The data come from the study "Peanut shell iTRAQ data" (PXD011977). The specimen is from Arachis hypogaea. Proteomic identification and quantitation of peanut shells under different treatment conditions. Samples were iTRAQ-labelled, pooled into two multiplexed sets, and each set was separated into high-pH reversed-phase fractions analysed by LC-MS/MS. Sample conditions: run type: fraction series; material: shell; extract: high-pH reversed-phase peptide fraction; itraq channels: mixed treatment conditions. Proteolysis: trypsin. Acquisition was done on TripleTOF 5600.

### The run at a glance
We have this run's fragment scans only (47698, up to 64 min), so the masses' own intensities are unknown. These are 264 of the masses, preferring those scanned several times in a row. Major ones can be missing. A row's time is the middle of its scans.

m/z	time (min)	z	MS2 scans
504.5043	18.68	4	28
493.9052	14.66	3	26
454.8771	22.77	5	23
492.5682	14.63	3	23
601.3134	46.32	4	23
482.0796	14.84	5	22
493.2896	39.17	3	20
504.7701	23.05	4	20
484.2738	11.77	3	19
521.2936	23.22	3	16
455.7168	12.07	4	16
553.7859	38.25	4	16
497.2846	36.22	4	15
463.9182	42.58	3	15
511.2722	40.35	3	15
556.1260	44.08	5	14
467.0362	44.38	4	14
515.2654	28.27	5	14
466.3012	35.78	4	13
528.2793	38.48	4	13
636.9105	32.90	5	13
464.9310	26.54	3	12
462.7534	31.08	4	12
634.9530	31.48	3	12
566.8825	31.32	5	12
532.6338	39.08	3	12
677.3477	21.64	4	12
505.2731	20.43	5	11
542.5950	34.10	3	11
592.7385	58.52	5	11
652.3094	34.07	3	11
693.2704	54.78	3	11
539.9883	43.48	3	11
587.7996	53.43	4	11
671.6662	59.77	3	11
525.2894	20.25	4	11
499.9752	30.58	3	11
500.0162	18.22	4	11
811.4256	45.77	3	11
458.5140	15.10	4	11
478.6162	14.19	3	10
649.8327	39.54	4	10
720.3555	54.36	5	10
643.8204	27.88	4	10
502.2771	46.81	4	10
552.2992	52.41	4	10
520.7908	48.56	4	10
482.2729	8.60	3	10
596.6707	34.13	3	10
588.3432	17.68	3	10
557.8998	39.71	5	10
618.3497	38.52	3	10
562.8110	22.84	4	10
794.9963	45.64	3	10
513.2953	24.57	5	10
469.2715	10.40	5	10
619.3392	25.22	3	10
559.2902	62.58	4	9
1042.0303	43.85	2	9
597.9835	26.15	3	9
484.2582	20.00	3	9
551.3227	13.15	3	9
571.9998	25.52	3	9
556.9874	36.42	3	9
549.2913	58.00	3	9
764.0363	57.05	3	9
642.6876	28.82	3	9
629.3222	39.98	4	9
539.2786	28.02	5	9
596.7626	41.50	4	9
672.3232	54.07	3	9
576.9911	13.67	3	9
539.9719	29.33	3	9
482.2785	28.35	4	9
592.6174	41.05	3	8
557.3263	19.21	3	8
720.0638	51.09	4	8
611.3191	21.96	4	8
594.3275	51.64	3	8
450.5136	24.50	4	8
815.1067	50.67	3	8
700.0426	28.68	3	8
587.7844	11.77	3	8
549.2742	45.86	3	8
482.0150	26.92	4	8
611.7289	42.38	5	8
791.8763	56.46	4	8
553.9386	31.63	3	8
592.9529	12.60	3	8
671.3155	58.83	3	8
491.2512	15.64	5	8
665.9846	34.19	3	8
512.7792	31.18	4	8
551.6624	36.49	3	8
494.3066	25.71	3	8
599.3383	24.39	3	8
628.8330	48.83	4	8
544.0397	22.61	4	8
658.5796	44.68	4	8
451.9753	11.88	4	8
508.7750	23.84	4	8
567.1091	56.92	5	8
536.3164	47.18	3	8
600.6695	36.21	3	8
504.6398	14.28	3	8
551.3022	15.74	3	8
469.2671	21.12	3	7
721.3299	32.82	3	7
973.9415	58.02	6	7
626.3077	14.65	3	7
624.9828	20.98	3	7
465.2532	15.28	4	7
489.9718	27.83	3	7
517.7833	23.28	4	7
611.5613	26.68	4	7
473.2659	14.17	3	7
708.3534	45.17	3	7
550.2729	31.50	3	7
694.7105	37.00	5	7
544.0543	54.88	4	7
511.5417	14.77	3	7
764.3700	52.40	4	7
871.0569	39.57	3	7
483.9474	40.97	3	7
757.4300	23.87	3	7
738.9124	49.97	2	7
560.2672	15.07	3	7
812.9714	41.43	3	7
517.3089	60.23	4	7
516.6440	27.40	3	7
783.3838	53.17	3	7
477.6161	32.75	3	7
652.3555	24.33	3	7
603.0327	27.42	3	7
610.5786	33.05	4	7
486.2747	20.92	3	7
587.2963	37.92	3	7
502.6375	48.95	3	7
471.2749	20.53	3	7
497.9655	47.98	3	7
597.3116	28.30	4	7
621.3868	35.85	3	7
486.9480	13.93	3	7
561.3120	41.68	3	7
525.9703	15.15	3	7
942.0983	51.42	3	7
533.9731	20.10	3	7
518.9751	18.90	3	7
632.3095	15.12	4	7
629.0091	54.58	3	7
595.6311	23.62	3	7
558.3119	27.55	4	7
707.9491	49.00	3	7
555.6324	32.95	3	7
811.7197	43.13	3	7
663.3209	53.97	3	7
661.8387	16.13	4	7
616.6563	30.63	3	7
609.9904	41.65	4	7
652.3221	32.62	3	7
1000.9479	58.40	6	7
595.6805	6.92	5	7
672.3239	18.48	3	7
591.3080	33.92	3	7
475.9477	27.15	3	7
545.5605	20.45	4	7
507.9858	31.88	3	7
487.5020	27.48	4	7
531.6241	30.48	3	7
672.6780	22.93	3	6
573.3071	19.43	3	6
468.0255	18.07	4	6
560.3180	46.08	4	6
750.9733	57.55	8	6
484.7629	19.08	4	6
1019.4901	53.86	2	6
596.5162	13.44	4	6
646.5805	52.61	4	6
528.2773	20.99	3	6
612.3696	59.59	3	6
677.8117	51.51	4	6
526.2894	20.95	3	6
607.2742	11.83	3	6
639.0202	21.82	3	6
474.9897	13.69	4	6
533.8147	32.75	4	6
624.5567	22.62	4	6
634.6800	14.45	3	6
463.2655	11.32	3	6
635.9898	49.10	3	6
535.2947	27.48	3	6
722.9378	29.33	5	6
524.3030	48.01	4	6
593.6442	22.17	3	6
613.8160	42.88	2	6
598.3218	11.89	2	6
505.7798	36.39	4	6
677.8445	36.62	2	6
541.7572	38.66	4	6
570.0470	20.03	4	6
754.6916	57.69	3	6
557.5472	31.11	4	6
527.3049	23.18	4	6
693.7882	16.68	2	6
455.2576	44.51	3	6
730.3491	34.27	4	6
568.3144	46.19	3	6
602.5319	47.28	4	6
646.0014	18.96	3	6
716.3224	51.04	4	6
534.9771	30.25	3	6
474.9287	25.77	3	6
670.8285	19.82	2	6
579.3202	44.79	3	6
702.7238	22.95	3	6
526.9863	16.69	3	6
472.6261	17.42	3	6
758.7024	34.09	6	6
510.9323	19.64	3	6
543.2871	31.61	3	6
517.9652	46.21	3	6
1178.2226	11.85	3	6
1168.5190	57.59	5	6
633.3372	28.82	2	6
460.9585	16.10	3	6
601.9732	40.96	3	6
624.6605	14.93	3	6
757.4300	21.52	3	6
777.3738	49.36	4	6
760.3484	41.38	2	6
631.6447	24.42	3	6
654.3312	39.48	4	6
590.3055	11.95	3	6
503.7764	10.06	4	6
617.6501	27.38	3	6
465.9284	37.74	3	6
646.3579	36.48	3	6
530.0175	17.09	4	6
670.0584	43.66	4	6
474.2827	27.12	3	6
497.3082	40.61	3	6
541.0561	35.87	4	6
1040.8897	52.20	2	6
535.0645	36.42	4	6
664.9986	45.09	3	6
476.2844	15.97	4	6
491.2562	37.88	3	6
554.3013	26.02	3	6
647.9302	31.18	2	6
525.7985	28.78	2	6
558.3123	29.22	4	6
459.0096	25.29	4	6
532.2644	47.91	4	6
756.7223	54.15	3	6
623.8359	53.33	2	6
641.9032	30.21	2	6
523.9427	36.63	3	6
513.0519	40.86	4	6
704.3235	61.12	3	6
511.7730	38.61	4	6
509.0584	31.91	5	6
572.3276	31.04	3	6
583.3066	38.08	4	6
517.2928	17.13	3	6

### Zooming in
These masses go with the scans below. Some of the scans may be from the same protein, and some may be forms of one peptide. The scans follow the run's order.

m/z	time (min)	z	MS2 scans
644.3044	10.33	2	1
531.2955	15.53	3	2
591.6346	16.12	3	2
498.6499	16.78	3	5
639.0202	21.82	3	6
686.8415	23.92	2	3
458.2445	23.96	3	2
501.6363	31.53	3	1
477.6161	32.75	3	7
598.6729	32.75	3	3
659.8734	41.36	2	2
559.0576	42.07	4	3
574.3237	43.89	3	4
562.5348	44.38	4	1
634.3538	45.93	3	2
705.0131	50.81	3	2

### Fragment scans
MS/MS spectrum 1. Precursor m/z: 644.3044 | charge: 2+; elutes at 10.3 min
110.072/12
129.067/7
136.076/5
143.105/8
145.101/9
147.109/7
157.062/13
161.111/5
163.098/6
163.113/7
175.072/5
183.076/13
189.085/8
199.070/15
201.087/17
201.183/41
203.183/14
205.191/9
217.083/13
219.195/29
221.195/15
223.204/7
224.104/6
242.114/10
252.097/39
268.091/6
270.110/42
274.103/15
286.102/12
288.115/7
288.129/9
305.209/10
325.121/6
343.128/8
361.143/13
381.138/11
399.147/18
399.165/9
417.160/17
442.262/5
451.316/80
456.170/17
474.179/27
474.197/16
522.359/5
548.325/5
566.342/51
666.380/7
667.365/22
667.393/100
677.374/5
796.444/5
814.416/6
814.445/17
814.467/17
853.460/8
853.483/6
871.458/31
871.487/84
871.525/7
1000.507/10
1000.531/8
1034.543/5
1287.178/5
Marked peaks: y1 (451.32) | y2 (566.34) | y3 (667.39) | y4 (814.47) | y5 (871.49) | y6 (1000.53) | b2 (201.09) | b3 (288.12) | b4 (417.16) | b5 (474.18) | y2-H2O (548.33) | y4-H2O (796.44) | y5-H2O (853.48) | b2-H2O (183.08) | b3-H2O (270.11) | b4-H2O (399.15) | b5-H2O (456.17) | int. SS-H2O (157.06) | int. SS (175.07) | int. SE-CO (189.09) | int. SE-H2O (199.07) | int. SE (217.08) | int. SEG (274.10) | tag ion (305.21)
Putative peptide: [Acetyl]-ASSEGFTDK[iTRAQ8plex]
Posterior probability: 0.99
Not ruled out: none found
From: Uncharacterized protein (Ahy_A01g004093, A0A445EUT4)

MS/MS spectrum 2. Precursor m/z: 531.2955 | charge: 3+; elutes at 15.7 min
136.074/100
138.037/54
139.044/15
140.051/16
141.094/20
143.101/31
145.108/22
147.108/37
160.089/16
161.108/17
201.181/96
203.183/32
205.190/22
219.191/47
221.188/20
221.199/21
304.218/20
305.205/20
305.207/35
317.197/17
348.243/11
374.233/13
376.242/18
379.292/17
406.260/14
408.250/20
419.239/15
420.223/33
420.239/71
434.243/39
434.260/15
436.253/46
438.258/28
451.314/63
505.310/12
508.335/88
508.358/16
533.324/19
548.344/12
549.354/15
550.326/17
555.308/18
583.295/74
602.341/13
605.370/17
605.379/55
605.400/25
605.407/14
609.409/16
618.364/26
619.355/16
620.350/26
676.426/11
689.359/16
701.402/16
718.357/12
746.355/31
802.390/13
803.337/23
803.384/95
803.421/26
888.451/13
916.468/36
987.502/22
Marked peaks: y1 (451.31) | y2 (508.34) | y3 (605.40) | y4 (676.43) | y7^2+ (505.31) | b1 (420.24) | b2 (583.30) | b3 (746.36) | b4 (803.38) | b5 (916.47) | b6 (987.50) | a2 (555.31) | a3 (718.36) | Y immonium (136.07) | tag ion (305.21)
Putative peptide: [iTRAQ8plex]-DYYGLAPGK[iTRAQ8plex]
Posterior probability: 0.99
Not ruled out: none found
From: glutamine--tRNA ligase (Ahy_B09g099860, A0A444XUY1)

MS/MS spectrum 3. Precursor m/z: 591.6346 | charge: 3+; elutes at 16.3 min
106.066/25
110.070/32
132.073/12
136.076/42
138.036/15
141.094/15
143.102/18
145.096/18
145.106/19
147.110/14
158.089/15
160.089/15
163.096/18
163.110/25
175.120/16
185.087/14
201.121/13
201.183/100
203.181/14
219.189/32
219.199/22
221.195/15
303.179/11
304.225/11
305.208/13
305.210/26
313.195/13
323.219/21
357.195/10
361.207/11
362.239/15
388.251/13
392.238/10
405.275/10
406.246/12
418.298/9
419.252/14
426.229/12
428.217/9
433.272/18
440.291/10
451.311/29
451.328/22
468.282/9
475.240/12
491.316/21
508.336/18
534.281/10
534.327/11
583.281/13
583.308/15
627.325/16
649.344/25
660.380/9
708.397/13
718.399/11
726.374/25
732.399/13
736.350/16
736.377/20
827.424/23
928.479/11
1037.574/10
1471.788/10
Marked peaks: y1 (175.12) | y5 (627.33) | y6 (726.37) | y7 (827.42) | y9 (1037.57) | b1 (406.25) | b2 (534.33) | b3 (649.34) | b4 (736.38) | y1-NH3 (158.09) | b6-H2O (928.48) | Y immonium (136.08) | tag ion (305.21)
Putative peptide: [iTRAQ8plex]-TQDSPLTVTTSYR
Posterior probability: 0.99
Not ruled out: none found
From: K Homology domain-containing protein (Ahy_A07g034124, A0A445CB16)

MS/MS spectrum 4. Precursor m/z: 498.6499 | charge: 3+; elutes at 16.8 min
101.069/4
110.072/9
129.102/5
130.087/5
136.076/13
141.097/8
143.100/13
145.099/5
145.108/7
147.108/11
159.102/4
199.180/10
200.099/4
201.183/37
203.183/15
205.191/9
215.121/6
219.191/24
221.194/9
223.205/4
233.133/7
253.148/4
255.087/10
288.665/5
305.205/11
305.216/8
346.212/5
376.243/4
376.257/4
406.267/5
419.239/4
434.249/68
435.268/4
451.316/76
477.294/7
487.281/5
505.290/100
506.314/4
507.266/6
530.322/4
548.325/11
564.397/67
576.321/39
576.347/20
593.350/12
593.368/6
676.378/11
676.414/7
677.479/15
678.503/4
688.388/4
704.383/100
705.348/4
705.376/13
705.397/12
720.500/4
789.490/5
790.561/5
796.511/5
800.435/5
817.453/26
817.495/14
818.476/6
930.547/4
Marked peaks: y1 (451.32) | y2 (564.40) | y3 (677.48) | y4 (790.56) | b1 (434.25) | b2 (505.29) | b3 (576.32) | b4 (704.38) | b5 (817.45) | b6 (930.55) | b2-H2O (487.28) | b5-NH3 (800.44) | a2 (477.29) | a3 (548.33) | a4 (676.38) | int. AQ (200.10) | Q immonium (101.07) | tag ion (305.21) | b4 isotope (705.38) | b4 isotope (705.40)
Putative peptide: [iTRAQ8plex]-EAAQIIIK[iTRAQ8plex]
Posterior probability: 0.99
Not ruled out: none found
From: phosphoglucomutase (alpha-D-glucose-1,6-bisphosphate-dependent) (DS421_19g675230, A0A6B9VF09)

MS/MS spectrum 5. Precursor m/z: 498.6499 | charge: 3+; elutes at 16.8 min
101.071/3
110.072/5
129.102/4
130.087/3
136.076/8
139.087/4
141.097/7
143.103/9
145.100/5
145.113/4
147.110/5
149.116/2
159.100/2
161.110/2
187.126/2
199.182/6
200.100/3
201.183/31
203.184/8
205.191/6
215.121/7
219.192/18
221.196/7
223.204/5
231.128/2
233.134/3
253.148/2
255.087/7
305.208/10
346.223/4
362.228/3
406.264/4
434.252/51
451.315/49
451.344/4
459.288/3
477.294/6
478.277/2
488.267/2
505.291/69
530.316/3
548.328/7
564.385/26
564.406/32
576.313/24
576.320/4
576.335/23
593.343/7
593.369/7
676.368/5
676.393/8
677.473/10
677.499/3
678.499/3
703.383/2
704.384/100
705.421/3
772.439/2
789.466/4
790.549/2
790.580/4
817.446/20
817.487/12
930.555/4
Same precursor as scan 4 and at about the same time. The peaks in common include that scan's b1, b2, b4, b6, y1 and y2.
Marked peaks: y1 (451.32) | y2 (564.41) | y3 (677.50) | y4 (790.58) | b1 (434.25) | b2 (505.29) | b3 (576.34) | b4 (704.38) | b5 (817.49) | b6 (930.56) | a1 (406.26) | a2 (477.29) | a3 (548.33) | a4 (676.39) | int. AQ (200.10) | Q immonium (101.07) | tag ion (305.21)
Putative peptide: [iTRAQ8plex]-EAAQIIIK[iTRAQ8plex]
Posterior probability: 0.99
Not ruled out: none found
From: phosphoglucomutase (alpha-D-glucose-1,6-bisphosphate-dependent) (DS421_19g675230, A0A6B9VF09)

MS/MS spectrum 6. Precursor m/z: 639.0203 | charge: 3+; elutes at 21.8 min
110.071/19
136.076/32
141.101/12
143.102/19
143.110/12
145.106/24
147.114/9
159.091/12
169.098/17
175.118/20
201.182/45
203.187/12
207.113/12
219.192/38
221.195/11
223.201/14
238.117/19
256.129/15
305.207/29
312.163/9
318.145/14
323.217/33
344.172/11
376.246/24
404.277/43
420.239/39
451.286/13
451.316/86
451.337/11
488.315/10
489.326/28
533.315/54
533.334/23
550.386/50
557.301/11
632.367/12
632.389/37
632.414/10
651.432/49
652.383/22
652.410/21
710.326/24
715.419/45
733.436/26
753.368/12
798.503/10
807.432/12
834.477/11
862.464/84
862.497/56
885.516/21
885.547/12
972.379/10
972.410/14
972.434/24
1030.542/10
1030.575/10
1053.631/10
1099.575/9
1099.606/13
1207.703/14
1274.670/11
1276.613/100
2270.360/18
Marked peaks: y1 (451.32) | y2 (550.39) | y3 (651.43) | y4 (798.50) | y5 (885.55) | y7 (1053.63) | b1 (404.28) | b2 (533.32) | b3 (632.39) | b4 (733.44) | b5 (862.50) | b7 (1030.58) | b4-H2O (715.42) | b8-H2O (1099.61) | a5 (834.48) | int. PAS-H2O (238.12) | int. PAS (256.13) | tag ion (305.21)
Putative peptide: [iTRAQ8plex]-VEVTEPASFTVK[iTRAQ8plex]
Posterior probability: 0.99
Not ruled out: none found
From: Single-stranded DNA binding protein Ssb-like OB fold domain-containing protein (Ahy_A03g011090, A0A445DPJ7)

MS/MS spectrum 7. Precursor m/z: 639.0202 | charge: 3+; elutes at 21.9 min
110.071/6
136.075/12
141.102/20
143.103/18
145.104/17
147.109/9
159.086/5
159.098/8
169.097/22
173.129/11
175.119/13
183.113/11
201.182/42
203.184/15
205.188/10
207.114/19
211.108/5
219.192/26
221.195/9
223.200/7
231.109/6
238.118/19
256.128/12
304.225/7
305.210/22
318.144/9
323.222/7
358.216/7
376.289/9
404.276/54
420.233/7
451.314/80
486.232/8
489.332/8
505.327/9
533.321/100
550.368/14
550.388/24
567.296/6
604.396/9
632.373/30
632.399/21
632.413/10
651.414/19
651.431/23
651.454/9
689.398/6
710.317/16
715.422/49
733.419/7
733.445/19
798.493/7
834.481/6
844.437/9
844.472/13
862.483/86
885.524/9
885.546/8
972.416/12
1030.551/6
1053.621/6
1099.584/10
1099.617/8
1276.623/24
Same precursor as scan 6 and at about the same time. The peaks in common include scan 6's b3, b4, b5, y1, y2, y3, y4 and y7.
Marked peaks: y1 (451.31) | y2 (550.39) | y3 (651.43) | y4 (798.49) | y5 (885.52) | y7 (1053.62) | b1 (404.28) | b2 (533.32) | b3 (632.40) | b4 (733.45) | b5 (862.48) | b7 (1030.55) | b4-H2O (715.42) | b5-H2O (844.47) | b8-H2O (1099.58) | a1 (376.29) | a2 (505.33) | a3 (604.40) | a5 (834.48) | int. PA-CO (141.10) | int. PA (169.10) | int. PAS-H2O (238.12) | int. PAS (256.13) | tag ion (305.21)
Putative peptide: [iTRAQ8plex]-VEVTEPASFTVK[iTRAQ8plex]
Posterior probability: 0.99
Not ruled out: none found
From: Single-stranded DNA binding protein Ssb-like OB fold domain-containing protein (Ahy_A03g011090, A0A445DPJ7)

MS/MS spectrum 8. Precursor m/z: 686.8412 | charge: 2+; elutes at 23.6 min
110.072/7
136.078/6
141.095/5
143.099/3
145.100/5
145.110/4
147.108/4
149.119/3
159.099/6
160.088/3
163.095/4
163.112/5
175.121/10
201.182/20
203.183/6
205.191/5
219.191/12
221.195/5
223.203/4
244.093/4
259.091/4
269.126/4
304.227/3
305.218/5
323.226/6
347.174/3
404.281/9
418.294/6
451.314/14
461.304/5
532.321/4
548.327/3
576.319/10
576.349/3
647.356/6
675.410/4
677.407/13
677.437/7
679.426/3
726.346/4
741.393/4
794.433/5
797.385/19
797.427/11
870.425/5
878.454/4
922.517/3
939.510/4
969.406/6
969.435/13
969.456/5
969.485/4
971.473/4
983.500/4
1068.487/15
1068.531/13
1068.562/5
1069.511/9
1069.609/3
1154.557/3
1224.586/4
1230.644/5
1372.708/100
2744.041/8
Marked peaks: y1 (175.12) | y5 (726.35) | y6 (797.39) | y8 (969.44) | b1 (404.28) | b2 (461.30) | b3 (576.32) | b4 (647.36) | b5 (794.43) | b6 (922.52) | a3 (548.33) | prec (1372.71)
Putative peptide: [iTRAQ8plex]-VGDAFQFER
Posterior probability: 0.99
Not ruled out: none found
From: glutamine--tRNA ligase (Ahy_B09g099860, A0A444XUY1)

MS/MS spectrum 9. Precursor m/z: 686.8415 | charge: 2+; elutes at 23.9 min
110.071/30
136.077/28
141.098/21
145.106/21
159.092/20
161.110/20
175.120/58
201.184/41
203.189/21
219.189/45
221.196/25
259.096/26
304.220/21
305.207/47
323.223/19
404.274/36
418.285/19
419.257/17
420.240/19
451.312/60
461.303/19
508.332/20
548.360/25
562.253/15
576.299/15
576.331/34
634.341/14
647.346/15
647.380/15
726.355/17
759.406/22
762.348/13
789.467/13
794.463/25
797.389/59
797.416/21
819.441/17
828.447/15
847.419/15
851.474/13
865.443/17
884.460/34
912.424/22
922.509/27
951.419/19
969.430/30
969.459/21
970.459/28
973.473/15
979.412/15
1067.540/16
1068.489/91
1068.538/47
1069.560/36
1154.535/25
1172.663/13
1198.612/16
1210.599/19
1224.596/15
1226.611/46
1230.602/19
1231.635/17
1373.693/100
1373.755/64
Same precursor as scan 8 and at about the same time. The peaks in common include that scan's b1, b2, b3, b6, y1, y5, y6 and y8.
Marked peaks: y1 (175.12) | y5 (726.36) | y6 (797.39) | y7 (912.42) | y8 (969.43) | b1 (404.27) | b2 (461.30) | b3 (576.33) | b4 (647.38) | b6 (922.51) | b7 (1069.56) | b8 (1198.61) | y4-NH3 (562.25) | y8-H2O (951.42)
Putative peptide: [iTRAQ8plex]-VGDAFQFER
Posterior probability: 0.99
Not ruled out: none found
From: glutamine--tRNA ligase (Ahy_B09g099860, A0A444XUY1)

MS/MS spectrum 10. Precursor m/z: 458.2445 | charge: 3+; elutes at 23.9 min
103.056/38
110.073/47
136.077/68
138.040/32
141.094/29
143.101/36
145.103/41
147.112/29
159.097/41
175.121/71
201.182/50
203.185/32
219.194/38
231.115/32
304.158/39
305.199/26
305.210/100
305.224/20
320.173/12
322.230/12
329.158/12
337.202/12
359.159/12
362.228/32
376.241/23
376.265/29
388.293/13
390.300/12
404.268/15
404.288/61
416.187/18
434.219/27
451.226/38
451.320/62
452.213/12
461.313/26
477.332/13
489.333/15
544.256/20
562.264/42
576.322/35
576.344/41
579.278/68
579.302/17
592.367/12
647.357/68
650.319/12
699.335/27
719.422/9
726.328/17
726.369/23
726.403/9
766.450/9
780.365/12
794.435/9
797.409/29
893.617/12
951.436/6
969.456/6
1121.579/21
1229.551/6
Same neutral mass as scan 9, at another charge and at about the same time. Shared peaks include that scan's b2, b3, y1 and y5.
Marked peaks: y1 (175.12) | y2 (304.16) | y3 (451.23) | y4 (579.28) | y5 (726.37) | y6 (797.41) | y8 (969.46) | b1 (404.29) | b2 (461.31) | b3 (576.32) | b4 (647.36) | b5 (794.44) | y3-NH3 (434.22) | y4-NH3 (562.26) | y6-NH3 (780.37) | y8-H2O (951.44) | a5 (766.45) | tag ion (305.21)
Putative peptide: [iTRAQ8plex]-VGDAFQFER
Posterior probability: 0.99
Not ruled out: none found
From: glutamine--tRNA ligase (Ahy_B09g099860, A0A444XUY1)

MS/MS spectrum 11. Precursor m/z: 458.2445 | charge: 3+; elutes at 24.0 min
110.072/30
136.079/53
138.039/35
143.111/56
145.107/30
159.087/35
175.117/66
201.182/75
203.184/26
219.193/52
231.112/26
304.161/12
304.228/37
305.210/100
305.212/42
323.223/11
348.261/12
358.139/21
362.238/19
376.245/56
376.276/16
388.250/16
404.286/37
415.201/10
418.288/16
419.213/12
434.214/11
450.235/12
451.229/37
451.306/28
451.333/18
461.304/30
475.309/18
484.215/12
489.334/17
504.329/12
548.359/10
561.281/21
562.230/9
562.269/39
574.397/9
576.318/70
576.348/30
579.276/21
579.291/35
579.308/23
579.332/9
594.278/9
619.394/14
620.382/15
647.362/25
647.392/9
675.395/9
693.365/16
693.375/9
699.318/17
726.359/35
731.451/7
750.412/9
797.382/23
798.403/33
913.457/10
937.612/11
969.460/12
The same precursor as scan 10 and at about the same time. Shared peaks include scan 10's b3, b4, y1, y2, y3, y4, y5 and y8.
Marked peaks: y1 (175.12) | y2 (304.16) | y3 (451.23) | y4 (579.29) | y5 (726.36) | y6 (797.38) | y8 (969.46) | b1 (404.29) | b2 (461.30) | b3 (576.32) | b4 (647.36) | y3-NH3 (434.21) | y4-H2O (561.28) | y4-NH3 (562.27) | a1 (376.28) | tag ion (305.21)
Putative peptide: [iTRAQ8plex]-VGDAFQFER
Posterior probability: 0.99
Not ruled out: none found
From: glutamine--tRNA ligase (Ahy_B09g099860, A0A444XUY1)

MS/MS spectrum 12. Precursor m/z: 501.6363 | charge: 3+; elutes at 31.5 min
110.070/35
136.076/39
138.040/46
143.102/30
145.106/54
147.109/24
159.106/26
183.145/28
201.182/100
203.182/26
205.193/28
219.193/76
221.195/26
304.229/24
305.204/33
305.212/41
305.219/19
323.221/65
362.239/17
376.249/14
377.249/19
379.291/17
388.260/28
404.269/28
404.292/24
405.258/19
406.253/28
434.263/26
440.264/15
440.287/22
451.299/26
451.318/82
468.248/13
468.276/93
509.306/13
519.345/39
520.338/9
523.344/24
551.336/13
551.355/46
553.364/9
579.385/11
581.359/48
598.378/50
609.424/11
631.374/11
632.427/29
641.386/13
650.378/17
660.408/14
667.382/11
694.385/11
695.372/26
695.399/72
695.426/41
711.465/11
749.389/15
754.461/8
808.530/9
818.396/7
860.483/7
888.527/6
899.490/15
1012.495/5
Marked peaks: y1 (451.32) | y2 (598.38) | y3 (711.47) | y4 (808.53) | b1 (468.28) | b2 (581.36) | b3 (695.40) | b5-NH3 (888.53) | a1 (440.29) | a2 (553.36) | Y immonium (136.08) | tag ion (305.21)
Putative peptide: [iTRAQ8plex]-YLNPLFK[iTRAQ8plex]
Posterior probability: 0.95
Not ruled out: none found
From: Pre-mRNA-splicing factor 18 (Ahy_A10g050892, A0A445BAS7)

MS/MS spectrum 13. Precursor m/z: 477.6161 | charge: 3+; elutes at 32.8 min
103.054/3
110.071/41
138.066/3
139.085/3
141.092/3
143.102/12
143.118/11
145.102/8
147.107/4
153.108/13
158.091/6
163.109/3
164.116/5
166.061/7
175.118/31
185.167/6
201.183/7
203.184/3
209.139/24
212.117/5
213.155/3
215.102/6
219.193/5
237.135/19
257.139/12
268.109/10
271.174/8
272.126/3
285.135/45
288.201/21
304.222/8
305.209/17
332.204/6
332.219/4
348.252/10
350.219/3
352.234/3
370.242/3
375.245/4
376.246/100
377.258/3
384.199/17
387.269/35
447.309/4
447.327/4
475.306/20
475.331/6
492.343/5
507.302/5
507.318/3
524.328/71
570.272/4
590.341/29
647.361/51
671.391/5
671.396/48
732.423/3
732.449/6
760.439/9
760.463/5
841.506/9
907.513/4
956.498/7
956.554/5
Marked peaks: y1 (175.12) | y2 (288.20) | y3 (387.27) | y4 (524.33) | y5 (671.40) | y7 (841.51) | b1 (376.25) | b3 (590.34) | b4 (647.36) | b5 (760.44) | b6 (907.51) | y1-NH3 (158.09) | y2-NH3 (271.17) | y3-NH3 (370.24) | y4-NH3 (507.30) | a1 (348.25) | a2 (447.33) | a5 (732.45) | int. VL-CO (185.17) | int. HV-CO (209.14) | int. VL (213.16) | int. VD (215.10) | int. HV (237.14) | int. FH-CO (257.14) | int. VDG (272.13) | int. FH (285.14) | int. HVL (350.22) | int. FHV (384.20) | H immonium (110.07) | tag ion (305.21)
Putative peptide: [iTRAQ8plex]-AVDGIFHVLR
Posterior probability: 0.99
Not ruled out: none found
From: Obg-like ATPase 1 (Ahy_B04g069871, A0A444ZDX5)

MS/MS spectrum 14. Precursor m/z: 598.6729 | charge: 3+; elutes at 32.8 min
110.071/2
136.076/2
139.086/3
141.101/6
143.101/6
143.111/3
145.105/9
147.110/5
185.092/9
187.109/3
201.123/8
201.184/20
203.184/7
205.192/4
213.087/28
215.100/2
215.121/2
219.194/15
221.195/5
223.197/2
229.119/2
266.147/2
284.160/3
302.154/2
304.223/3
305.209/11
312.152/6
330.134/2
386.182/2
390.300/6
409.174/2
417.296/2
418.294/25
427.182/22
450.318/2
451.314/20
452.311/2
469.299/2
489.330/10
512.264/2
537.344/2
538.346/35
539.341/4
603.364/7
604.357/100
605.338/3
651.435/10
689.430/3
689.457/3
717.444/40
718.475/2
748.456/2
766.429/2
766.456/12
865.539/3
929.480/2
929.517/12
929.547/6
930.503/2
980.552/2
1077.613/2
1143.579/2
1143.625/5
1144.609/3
Marked peaks: y1 (451.31) | y2 (538.35) | y3 (651.44) | y4 (766.46) | y6 (980.55) | y7 (1077.61) | b1 (418.29) | b2 (489.33) | b3 (604.36) | b4 (717.44) | b6 (929.52) | b8 (1143.63) | y4-H2O (748.46) | a1 (390.30) | int. PD-CO (185.09) | int. DV-CO (187.11) | int. LS (201.12) | int. PD (213.09) | int. DV (215.10) | int. DI (229.12) | int. PDV (312.15) | int. PDVD (427.18) | tag ion (305.21) | y1 isotope (452.31) | y2 isotope (539.34)
Putative peptide: [iTRAQ8plex]-IADIPDVDLSK[iTRAQ8plex]
Posterior probability: 0.99
Not ruled out: none found
From: phosphoglucomutase (alpha-D-glucose-1,6-bisphosphate-dependent) (DS421_19g675230, A0A6B9VF09)

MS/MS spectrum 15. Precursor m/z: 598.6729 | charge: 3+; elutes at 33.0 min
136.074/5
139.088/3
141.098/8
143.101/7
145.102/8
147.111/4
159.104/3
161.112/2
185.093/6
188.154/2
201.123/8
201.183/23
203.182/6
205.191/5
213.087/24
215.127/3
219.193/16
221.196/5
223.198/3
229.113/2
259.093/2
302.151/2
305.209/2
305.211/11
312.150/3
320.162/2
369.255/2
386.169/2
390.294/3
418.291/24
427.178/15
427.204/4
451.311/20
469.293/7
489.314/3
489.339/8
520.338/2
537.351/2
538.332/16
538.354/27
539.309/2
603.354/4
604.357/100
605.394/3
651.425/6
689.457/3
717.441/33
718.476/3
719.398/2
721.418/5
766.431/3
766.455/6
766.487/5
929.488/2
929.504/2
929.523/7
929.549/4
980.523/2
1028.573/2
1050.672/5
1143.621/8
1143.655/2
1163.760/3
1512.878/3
Same precursor as scan 14 and at about the same time. Recurring here: that scan's b3, b4, b6, b8, y1, y2, y3 and y4.
Marked peaks: y1 (451.31) | y2 (538.35) | y3 (651.43) | y4 (766.46) | y6 (980.52) | y7^2+ (539.31) | b1 (418.29) | b2 (489.34) | b3 (604.36) | b4 (717.44) | b6 (929.52) | b7 (1028.57) | b8 (1143.62) | y2-H2O (520.34) | a1 (390.29) | int. PD-CO (185.09) | int. LS (201.12) | int. PD (213.09) | int. DI (229.11) | int. PDV (312.15) | int. PDVD (427.18) | tag ion (305.21)
Putative peptide: [iTRAQ8plex]-IADIPDVDLSK[iTRAQ8plex]
Posterior probability: 0.99
Not ruled out: none found
From: phosphoglucomutase (alpha-D-glucose-1,6-bisphosphate-dependent) (DS421_19g675230, A0A6B9VF09)

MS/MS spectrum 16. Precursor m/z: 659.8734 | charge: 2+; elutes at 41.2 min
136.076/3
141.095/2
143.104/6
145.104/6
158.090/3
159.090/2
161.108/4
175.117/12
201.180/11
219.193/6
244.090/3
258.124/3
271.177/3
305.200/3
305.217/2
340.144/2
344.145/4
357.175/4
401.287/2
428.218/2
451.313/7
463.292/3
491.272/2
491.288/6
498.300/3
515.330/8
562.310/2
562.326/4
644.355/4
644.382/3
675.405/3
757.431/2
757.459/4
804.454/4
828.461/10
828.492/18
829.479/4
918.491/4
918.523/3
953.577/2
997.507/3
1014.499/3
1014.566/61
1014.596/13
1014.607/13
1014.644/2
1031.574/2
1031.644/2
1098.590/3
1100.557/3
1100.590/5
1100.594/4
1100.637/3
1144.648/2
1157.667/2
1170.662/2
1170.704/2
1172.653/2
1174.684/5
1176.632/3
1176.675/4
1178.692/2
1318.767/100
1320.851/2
Marked peaks: y1 (175.12) | y3 (401.29) | y4 (515.33) | y5 (644.38) | y6 (757.46) | y7 (828.49) | b1 (491.29) | b2 (562.33) | b3 (675.41) | b4 (804.45) | b5 (918.49) | b6 (1031.57) | b7 (1144.65) | y1-NH3 (158.09) | y2-NH3 (271.18) | y4-NH3 (498.30) | b6-NH3 (1014.57) | a1 (463.29) | prec (1318.77) | int. IEN (357.18) | int. AIEN (428.22) | W immonium (159.09)
Putative peptide: [iTRAQ8plex]-WAIENLIR
Posterior probability: 0.99
Not ruled out: none found
From: UspA domain-containing protein (Ahy_A03g016709, A0A445E443)

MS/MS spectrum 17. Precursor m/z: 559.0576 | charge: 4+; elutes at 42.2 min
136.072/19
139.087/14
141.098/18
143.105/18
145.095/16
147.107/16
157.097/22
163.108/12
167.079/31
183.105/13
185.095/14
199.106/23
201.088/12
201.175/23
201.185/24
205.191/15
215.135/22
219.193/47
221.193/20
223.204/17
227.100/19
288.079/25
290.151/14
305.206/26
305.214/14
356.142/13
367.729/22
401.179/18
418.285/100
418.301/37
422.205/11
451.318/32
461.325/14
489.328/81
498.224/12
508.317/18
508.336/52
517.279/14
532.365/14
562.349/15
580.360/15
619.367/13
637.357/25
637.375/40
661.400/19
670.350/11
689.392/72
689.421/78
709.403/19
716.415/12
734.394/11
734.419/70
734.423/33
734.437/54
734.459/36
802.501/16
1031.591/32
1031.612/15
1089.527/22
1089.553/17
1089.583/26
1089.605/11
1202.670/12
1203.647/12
Marked peaks: y1 (451.32) | y2 (508.34) | y3 (637.38) | y4 (734.44) | y4^2+ (367.73) | y7 (1031.61) | b1 (418.30) | b2 (489.33) | b4 (689.42) | b5 (802.50) | b8 (1089.58) | b9 (1202.67) | y3-H2O (619.37) | y4-H2O (716.42) | a3 (532.37) | int. GDD (288.08) | tag ion (305.21)
Putative peptide: [iTRAQ8plex]-LAAELGDDLPSLPEGK[iTRAQ8plex]
Posterior probability: 0.99
Not ruled out: none found
From: Coatomer subunit alpha (Ahy_A08g040049, A0A445BY27)

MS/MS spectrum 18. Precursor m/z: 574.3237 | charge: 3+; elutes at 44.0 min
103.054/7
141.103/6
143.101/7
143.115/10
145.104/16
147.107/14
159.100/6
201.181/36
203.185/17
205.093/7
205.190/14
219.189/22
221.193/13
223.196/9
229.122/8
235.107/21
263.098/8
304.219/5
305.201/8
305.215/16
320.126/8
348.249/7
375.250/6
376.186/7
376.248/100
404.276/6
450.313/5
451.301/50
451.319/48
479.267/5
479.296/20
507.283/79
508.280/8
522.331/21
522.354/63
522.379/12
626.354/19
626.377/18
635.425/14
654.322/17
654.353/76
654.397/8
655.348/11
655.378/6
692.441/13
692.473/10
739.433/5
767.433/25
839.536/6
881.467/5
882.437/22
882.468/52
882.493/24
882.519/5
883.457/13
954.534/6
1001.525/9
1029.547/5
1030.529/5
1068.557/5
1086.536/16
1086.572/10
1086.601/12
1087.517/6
Marked peaks: y1 (451.32) | y2 (522.35) | y3 (635.43) | y4 (692.47) | y5 (839.54) | y6 (954.53) | b1 (376.25) | b2 (507.28) | b3 (654.35) | b4 (767.43) | b5 (882.47) | b6 (1029.55) | b7 (1086.57) | b7-H2O (1068.56) | a1 (348.25) | a2 (479.30) | a3 (626.35) | int. FG (205.09) | int. ID (229.12) | int. DF-CO (235.11) | int. DF (263.10) | int. DFG (320.13) | int. FID (376.19) | tag ion (305.22) | b2 isotope (508.28) | b3 isotope (655.35) | b5 isotope (883.46)
Putative peptide: [iTRAQ8plex]-AMFIDFGLAK[iTRAQ8plex]
Posterior probability: 0.99
Not ruled out: none found
From: glutamine--tRNA ligase (Ahy_B09g099860, A0A444XUY1)

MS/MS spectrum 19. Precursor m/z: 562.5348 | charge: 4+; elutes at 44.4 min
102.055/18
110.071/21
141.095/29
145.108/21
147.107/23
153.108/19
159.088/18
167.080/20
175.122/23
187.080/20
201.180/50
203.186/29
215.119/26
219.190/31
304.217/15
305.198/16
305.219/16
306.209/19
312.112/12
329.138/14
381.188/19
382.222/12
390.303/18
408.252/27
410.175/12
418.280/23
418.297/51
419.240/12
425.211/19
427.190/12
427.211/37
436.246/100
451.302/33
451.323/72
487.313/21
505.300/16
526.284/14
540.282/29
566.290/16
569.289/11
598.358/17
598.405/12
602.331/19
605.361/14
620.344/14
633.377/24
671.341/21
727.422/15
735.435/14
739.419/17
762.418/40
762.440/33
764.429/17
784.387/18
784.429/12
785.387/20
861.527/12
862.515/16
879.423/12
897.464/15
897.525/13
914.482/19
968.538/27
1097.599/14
Marked peaks: y1 (175.12) | y3 (427.21) | y4 (540.28) | y5 (671.34) | y6 (784.43) | y7 (897.53) | y8 (968.54) | y9 (1097.60) | b1 (436.25) | b3 (620.34) | y3-NH3 (410.18) | y16-H2O^2+ (897.46) | b3-H2O (602.33) | a1 (408.25) | E immonium (102.06) | H immonium (110.07) | tag ion (305.22)
Putative peptide: [iTRAQ8plex]-MPSFSPAQEALLMIHDR
Posterior probability: 0.99
Not ruled out: none found
From: K Homology domain-containing protein (Ahy_A07g034124, A0A445CB16)

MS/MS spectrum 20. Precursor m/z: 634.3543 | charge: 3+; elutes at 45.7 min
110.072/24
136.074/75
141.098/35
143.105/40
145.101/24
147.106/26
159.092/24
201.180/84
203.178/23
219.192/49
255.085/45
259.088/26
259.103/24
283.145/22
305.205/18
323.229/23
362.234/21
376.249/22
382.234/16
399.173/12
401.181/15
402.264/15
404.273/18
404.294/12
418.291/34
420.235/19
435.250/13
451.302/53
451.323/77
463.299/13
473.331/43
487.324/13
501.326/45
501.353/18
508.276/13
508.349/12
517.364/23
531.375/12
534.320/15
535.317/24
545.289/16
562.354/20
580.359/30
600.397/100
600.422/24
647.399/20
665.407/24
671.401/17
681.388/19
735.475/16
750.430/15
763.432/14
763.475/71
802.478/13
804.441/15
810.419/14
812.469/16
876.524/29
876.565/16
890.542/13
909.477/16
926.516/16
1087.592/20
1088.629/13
Marked peaks: y1 (451.32) | y2 (580.36) | y3 (681.39) | y4 (812.47) | y5 (926.52) | y10^2+ (750.43) | b1 (402.26) | b2 (501.33) | b3 (600.40) | b4 (763.48) | b5 (876.57) | y2-H2O (562.35) | y5-NH3 (909.48) | a2 (473.33) | a4 (735.48) | Y immonium (136.07)
Putative peptide: [iTRAQ8plex]-PVVYLVNMTEK[iTRAQ8plex]
Posterior probability: 0.99
Not ruled out: none found
From: Obg-like ATPase 1 (Ahy_B04g069871, A0A444ZDX5)

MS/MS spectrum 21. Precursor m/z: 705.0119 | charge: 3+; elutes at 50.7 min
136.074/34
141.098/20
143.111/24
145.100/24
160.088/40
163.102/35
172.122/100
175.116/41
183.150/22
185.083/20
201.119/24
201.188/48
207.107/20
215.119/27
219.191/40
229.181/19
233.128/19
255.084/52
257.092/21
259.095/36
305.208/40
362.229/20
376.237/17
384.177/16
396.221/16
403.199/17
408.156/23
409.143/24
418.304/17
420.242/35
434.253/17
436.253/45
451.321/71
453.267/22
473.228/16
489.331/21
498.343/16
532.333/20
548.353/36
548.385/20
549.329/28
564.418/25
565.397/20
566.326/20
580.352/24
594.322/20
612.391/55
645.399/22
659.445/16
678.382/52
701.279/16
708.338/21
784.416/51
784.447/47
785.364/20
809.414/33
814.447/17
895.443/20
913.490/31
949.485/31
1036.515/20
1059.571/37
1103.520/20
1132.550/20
Marked peaks: y1 (175.12) | y4 (498.34) | y5 (612.39) | y7 (784.42) | y9 (1059.57) | b1 (436.25) | b2 (549.33) | b3 (678.38) | b4 (809.41) | y8-NH3 (895.44) | b6-H2O (949.49) | b7-H2O (1036.52) | tag ion (305.21)
Putative peptide: [iTRAQ8plex]-MLEMASSFQGDNPILR
Posterior probability: 0.99
Not ruled out: none found
From: Uncharacterized protein (Ahy_A03g015726, A0A445E1B4)

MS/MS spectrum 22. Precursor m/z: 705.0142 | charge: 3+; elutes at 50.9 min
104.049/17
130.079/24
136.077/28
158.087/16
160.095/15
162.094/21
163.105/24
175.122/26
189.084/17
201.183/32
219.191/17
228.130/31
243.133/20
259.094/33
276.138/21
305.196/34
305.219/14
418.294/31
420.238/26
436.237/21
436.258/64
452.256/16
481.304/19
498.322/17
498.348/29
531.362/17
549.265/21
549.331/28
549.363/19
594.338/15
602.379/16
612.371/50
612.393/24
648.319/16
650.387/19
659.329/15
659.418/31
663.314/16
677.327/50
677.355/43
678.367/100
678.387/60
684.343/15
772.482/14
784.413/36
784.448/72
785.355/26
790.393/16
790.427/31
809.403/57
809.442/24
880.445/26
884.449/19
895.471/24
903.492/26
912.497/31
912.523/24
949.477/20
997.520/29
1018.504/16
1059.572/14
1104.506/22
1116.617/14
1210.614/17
Same precursor as scan 21 and at about the same time. Recurring here: scan 21's b1, b2, b3, b4, y1, y4, y5 and y9.
Marked peaks: y1 (175.12) | y4 (498.35) | y5 (612.39) | y7 (784.45) | y8 (912.50) | y9 (1059.57) | b1 (436.26) | b2 (549.33) | b3 (678.39) | b4 (809.40) | b5 (880.45) | y1-NH3 (158.09) | y4-NH3 (481.30) | y8-NH3 (895.47) | b6-H2O (949.48) | a3 (650.39) | tag ion (305.22)
Putative peptide: [iTRAQ8plex]-MLEMASSFQGDNPILR
Posterior probability: 0.99
Not ruled out: none found
From: Uncharacterized protein (Ahy_A03g015726, A0A445E1B4)

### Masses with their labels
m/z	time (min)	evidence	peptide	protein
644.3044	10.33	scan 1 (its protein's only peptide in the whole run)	[Acetyl]-ASSEGFTDK[iTRAQ8plex]	Uncharacterized protein (A0A445EUT4) (rests on one peptide)
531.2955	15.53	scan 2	[iTRAQ8plex]-DYYGLAPGK[iTRAQ8plex]	glutamine--tRNA ligase (A0A444XUY1)
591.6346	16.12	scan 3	[iTRAQ8plex]-TQDSPLTVTTSYR	K Homology domain-containing protein (A0A445CB16)
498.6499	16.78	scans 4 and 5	[iTRAQ8plex]-EAAQIIIK[iTRAQ8plex]	phosphoglucomutase (alpha-D-glucose-1,6-bisphosphate-dependent) (A0A6B9VF09)
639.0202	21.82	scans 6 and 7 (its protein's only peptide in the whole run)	[iTRAQ8plex]-VEVTEPASFTVK[iTRAQ8plex]	Single-stranded DNA binding protein Ssb-like OB fold domain-containing protein (A0A445DPJ7) (rests on one peptide)
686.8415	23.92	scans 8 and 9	[iTRAQ8plex]-VGDAFQFER	glutamine--tRNA ligase (A0A444XUY1)
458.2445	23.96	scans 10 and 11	[iTRAQ8plex]-VGDAFQFER	glutamine--tRNA ligase (A0A444XUY1)
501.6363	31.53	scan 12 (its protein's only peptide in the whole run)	[iTRAQ8plex]-YLNPLFK[iTRAQ8plex]	Pre-mRNA-splicing factor 18 (A0A445BAS7) (rests on one peptide)
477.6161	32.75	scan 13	[iTRAQ8plex]-AVDGIFHVLR	Obg-like ATPase 1 (A0A444ZDX5)
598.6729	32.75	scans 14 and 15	[iTRAQ8plex]-IADIPDVDLSK[iTRAQ8plex]	phosphoglucomutase (alpha-D-glucose-1,6-bisphosphate-dependent) (A0A6B9VF09)
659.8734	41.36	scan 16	[iTRAQ8plex]-WAIENLIR	UspA domain-containing protein (A0A445E443)
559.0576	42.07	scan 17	[iTRAQ8plex]-LAAELGDDLPSLPEGK[iTRAQ8plex]	Coatomer subunit alpha (A0A445BY27)
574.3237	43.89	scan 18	[iTRAQ8plex]-AMFIDFGLAK[iTRAQ8plex]	glutamine--tRNA ligase (A0A444XUY1)
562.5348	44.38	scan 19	[iTRAQ8plex]-MPSFSPAQEALLMIHDR	K Homology domain-containing protein (A0A445CB16)
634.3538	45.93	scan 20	[iTRAQ8plex]-PVVYLVNMTEK[iTRAQ8plex]	Obg-like ATPase 1 (A0A444ZDX5)
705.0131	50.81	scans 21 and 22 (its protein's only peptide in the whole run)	[iTRAQ8plex]-MLEMASSFQGDNPILR	Uncharacterized protein (A0A445E1B4) (rests on one peptide)

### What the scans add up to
- Scans 2, 8, 9, 10, 11 and 18: 3 peptides of glutamine--tRNA ligase (Ahy_B09g099860, A0A444XUY1). These scans cover residues 290-299, 642-650 and 754-762 of its 794 residues.
- Scans 3 and 19: 2 peptides of K Homology domain-containing protein (Ahy_A07g034124, A0A445CB16). These scans cover residues 58-70 and 128-144 of its 691 residues.
- Scans 4, 5, 14 and 15: 2 peptides of phosphoglucomutase (alpha-D-glucose-1,6-bisphosphate-dependent) (DS421_19g675230, A0A6B9VF09). These scans cover residues 138-145 and 228-238 of its 628 residues.
- Scans 13 and 20: 2 peptides of Obg-like ATPase 1 (Ahy_B04g069871, A0A444ZDX5). These scans cover residues 118-127 and 224-234 of its 394 residues.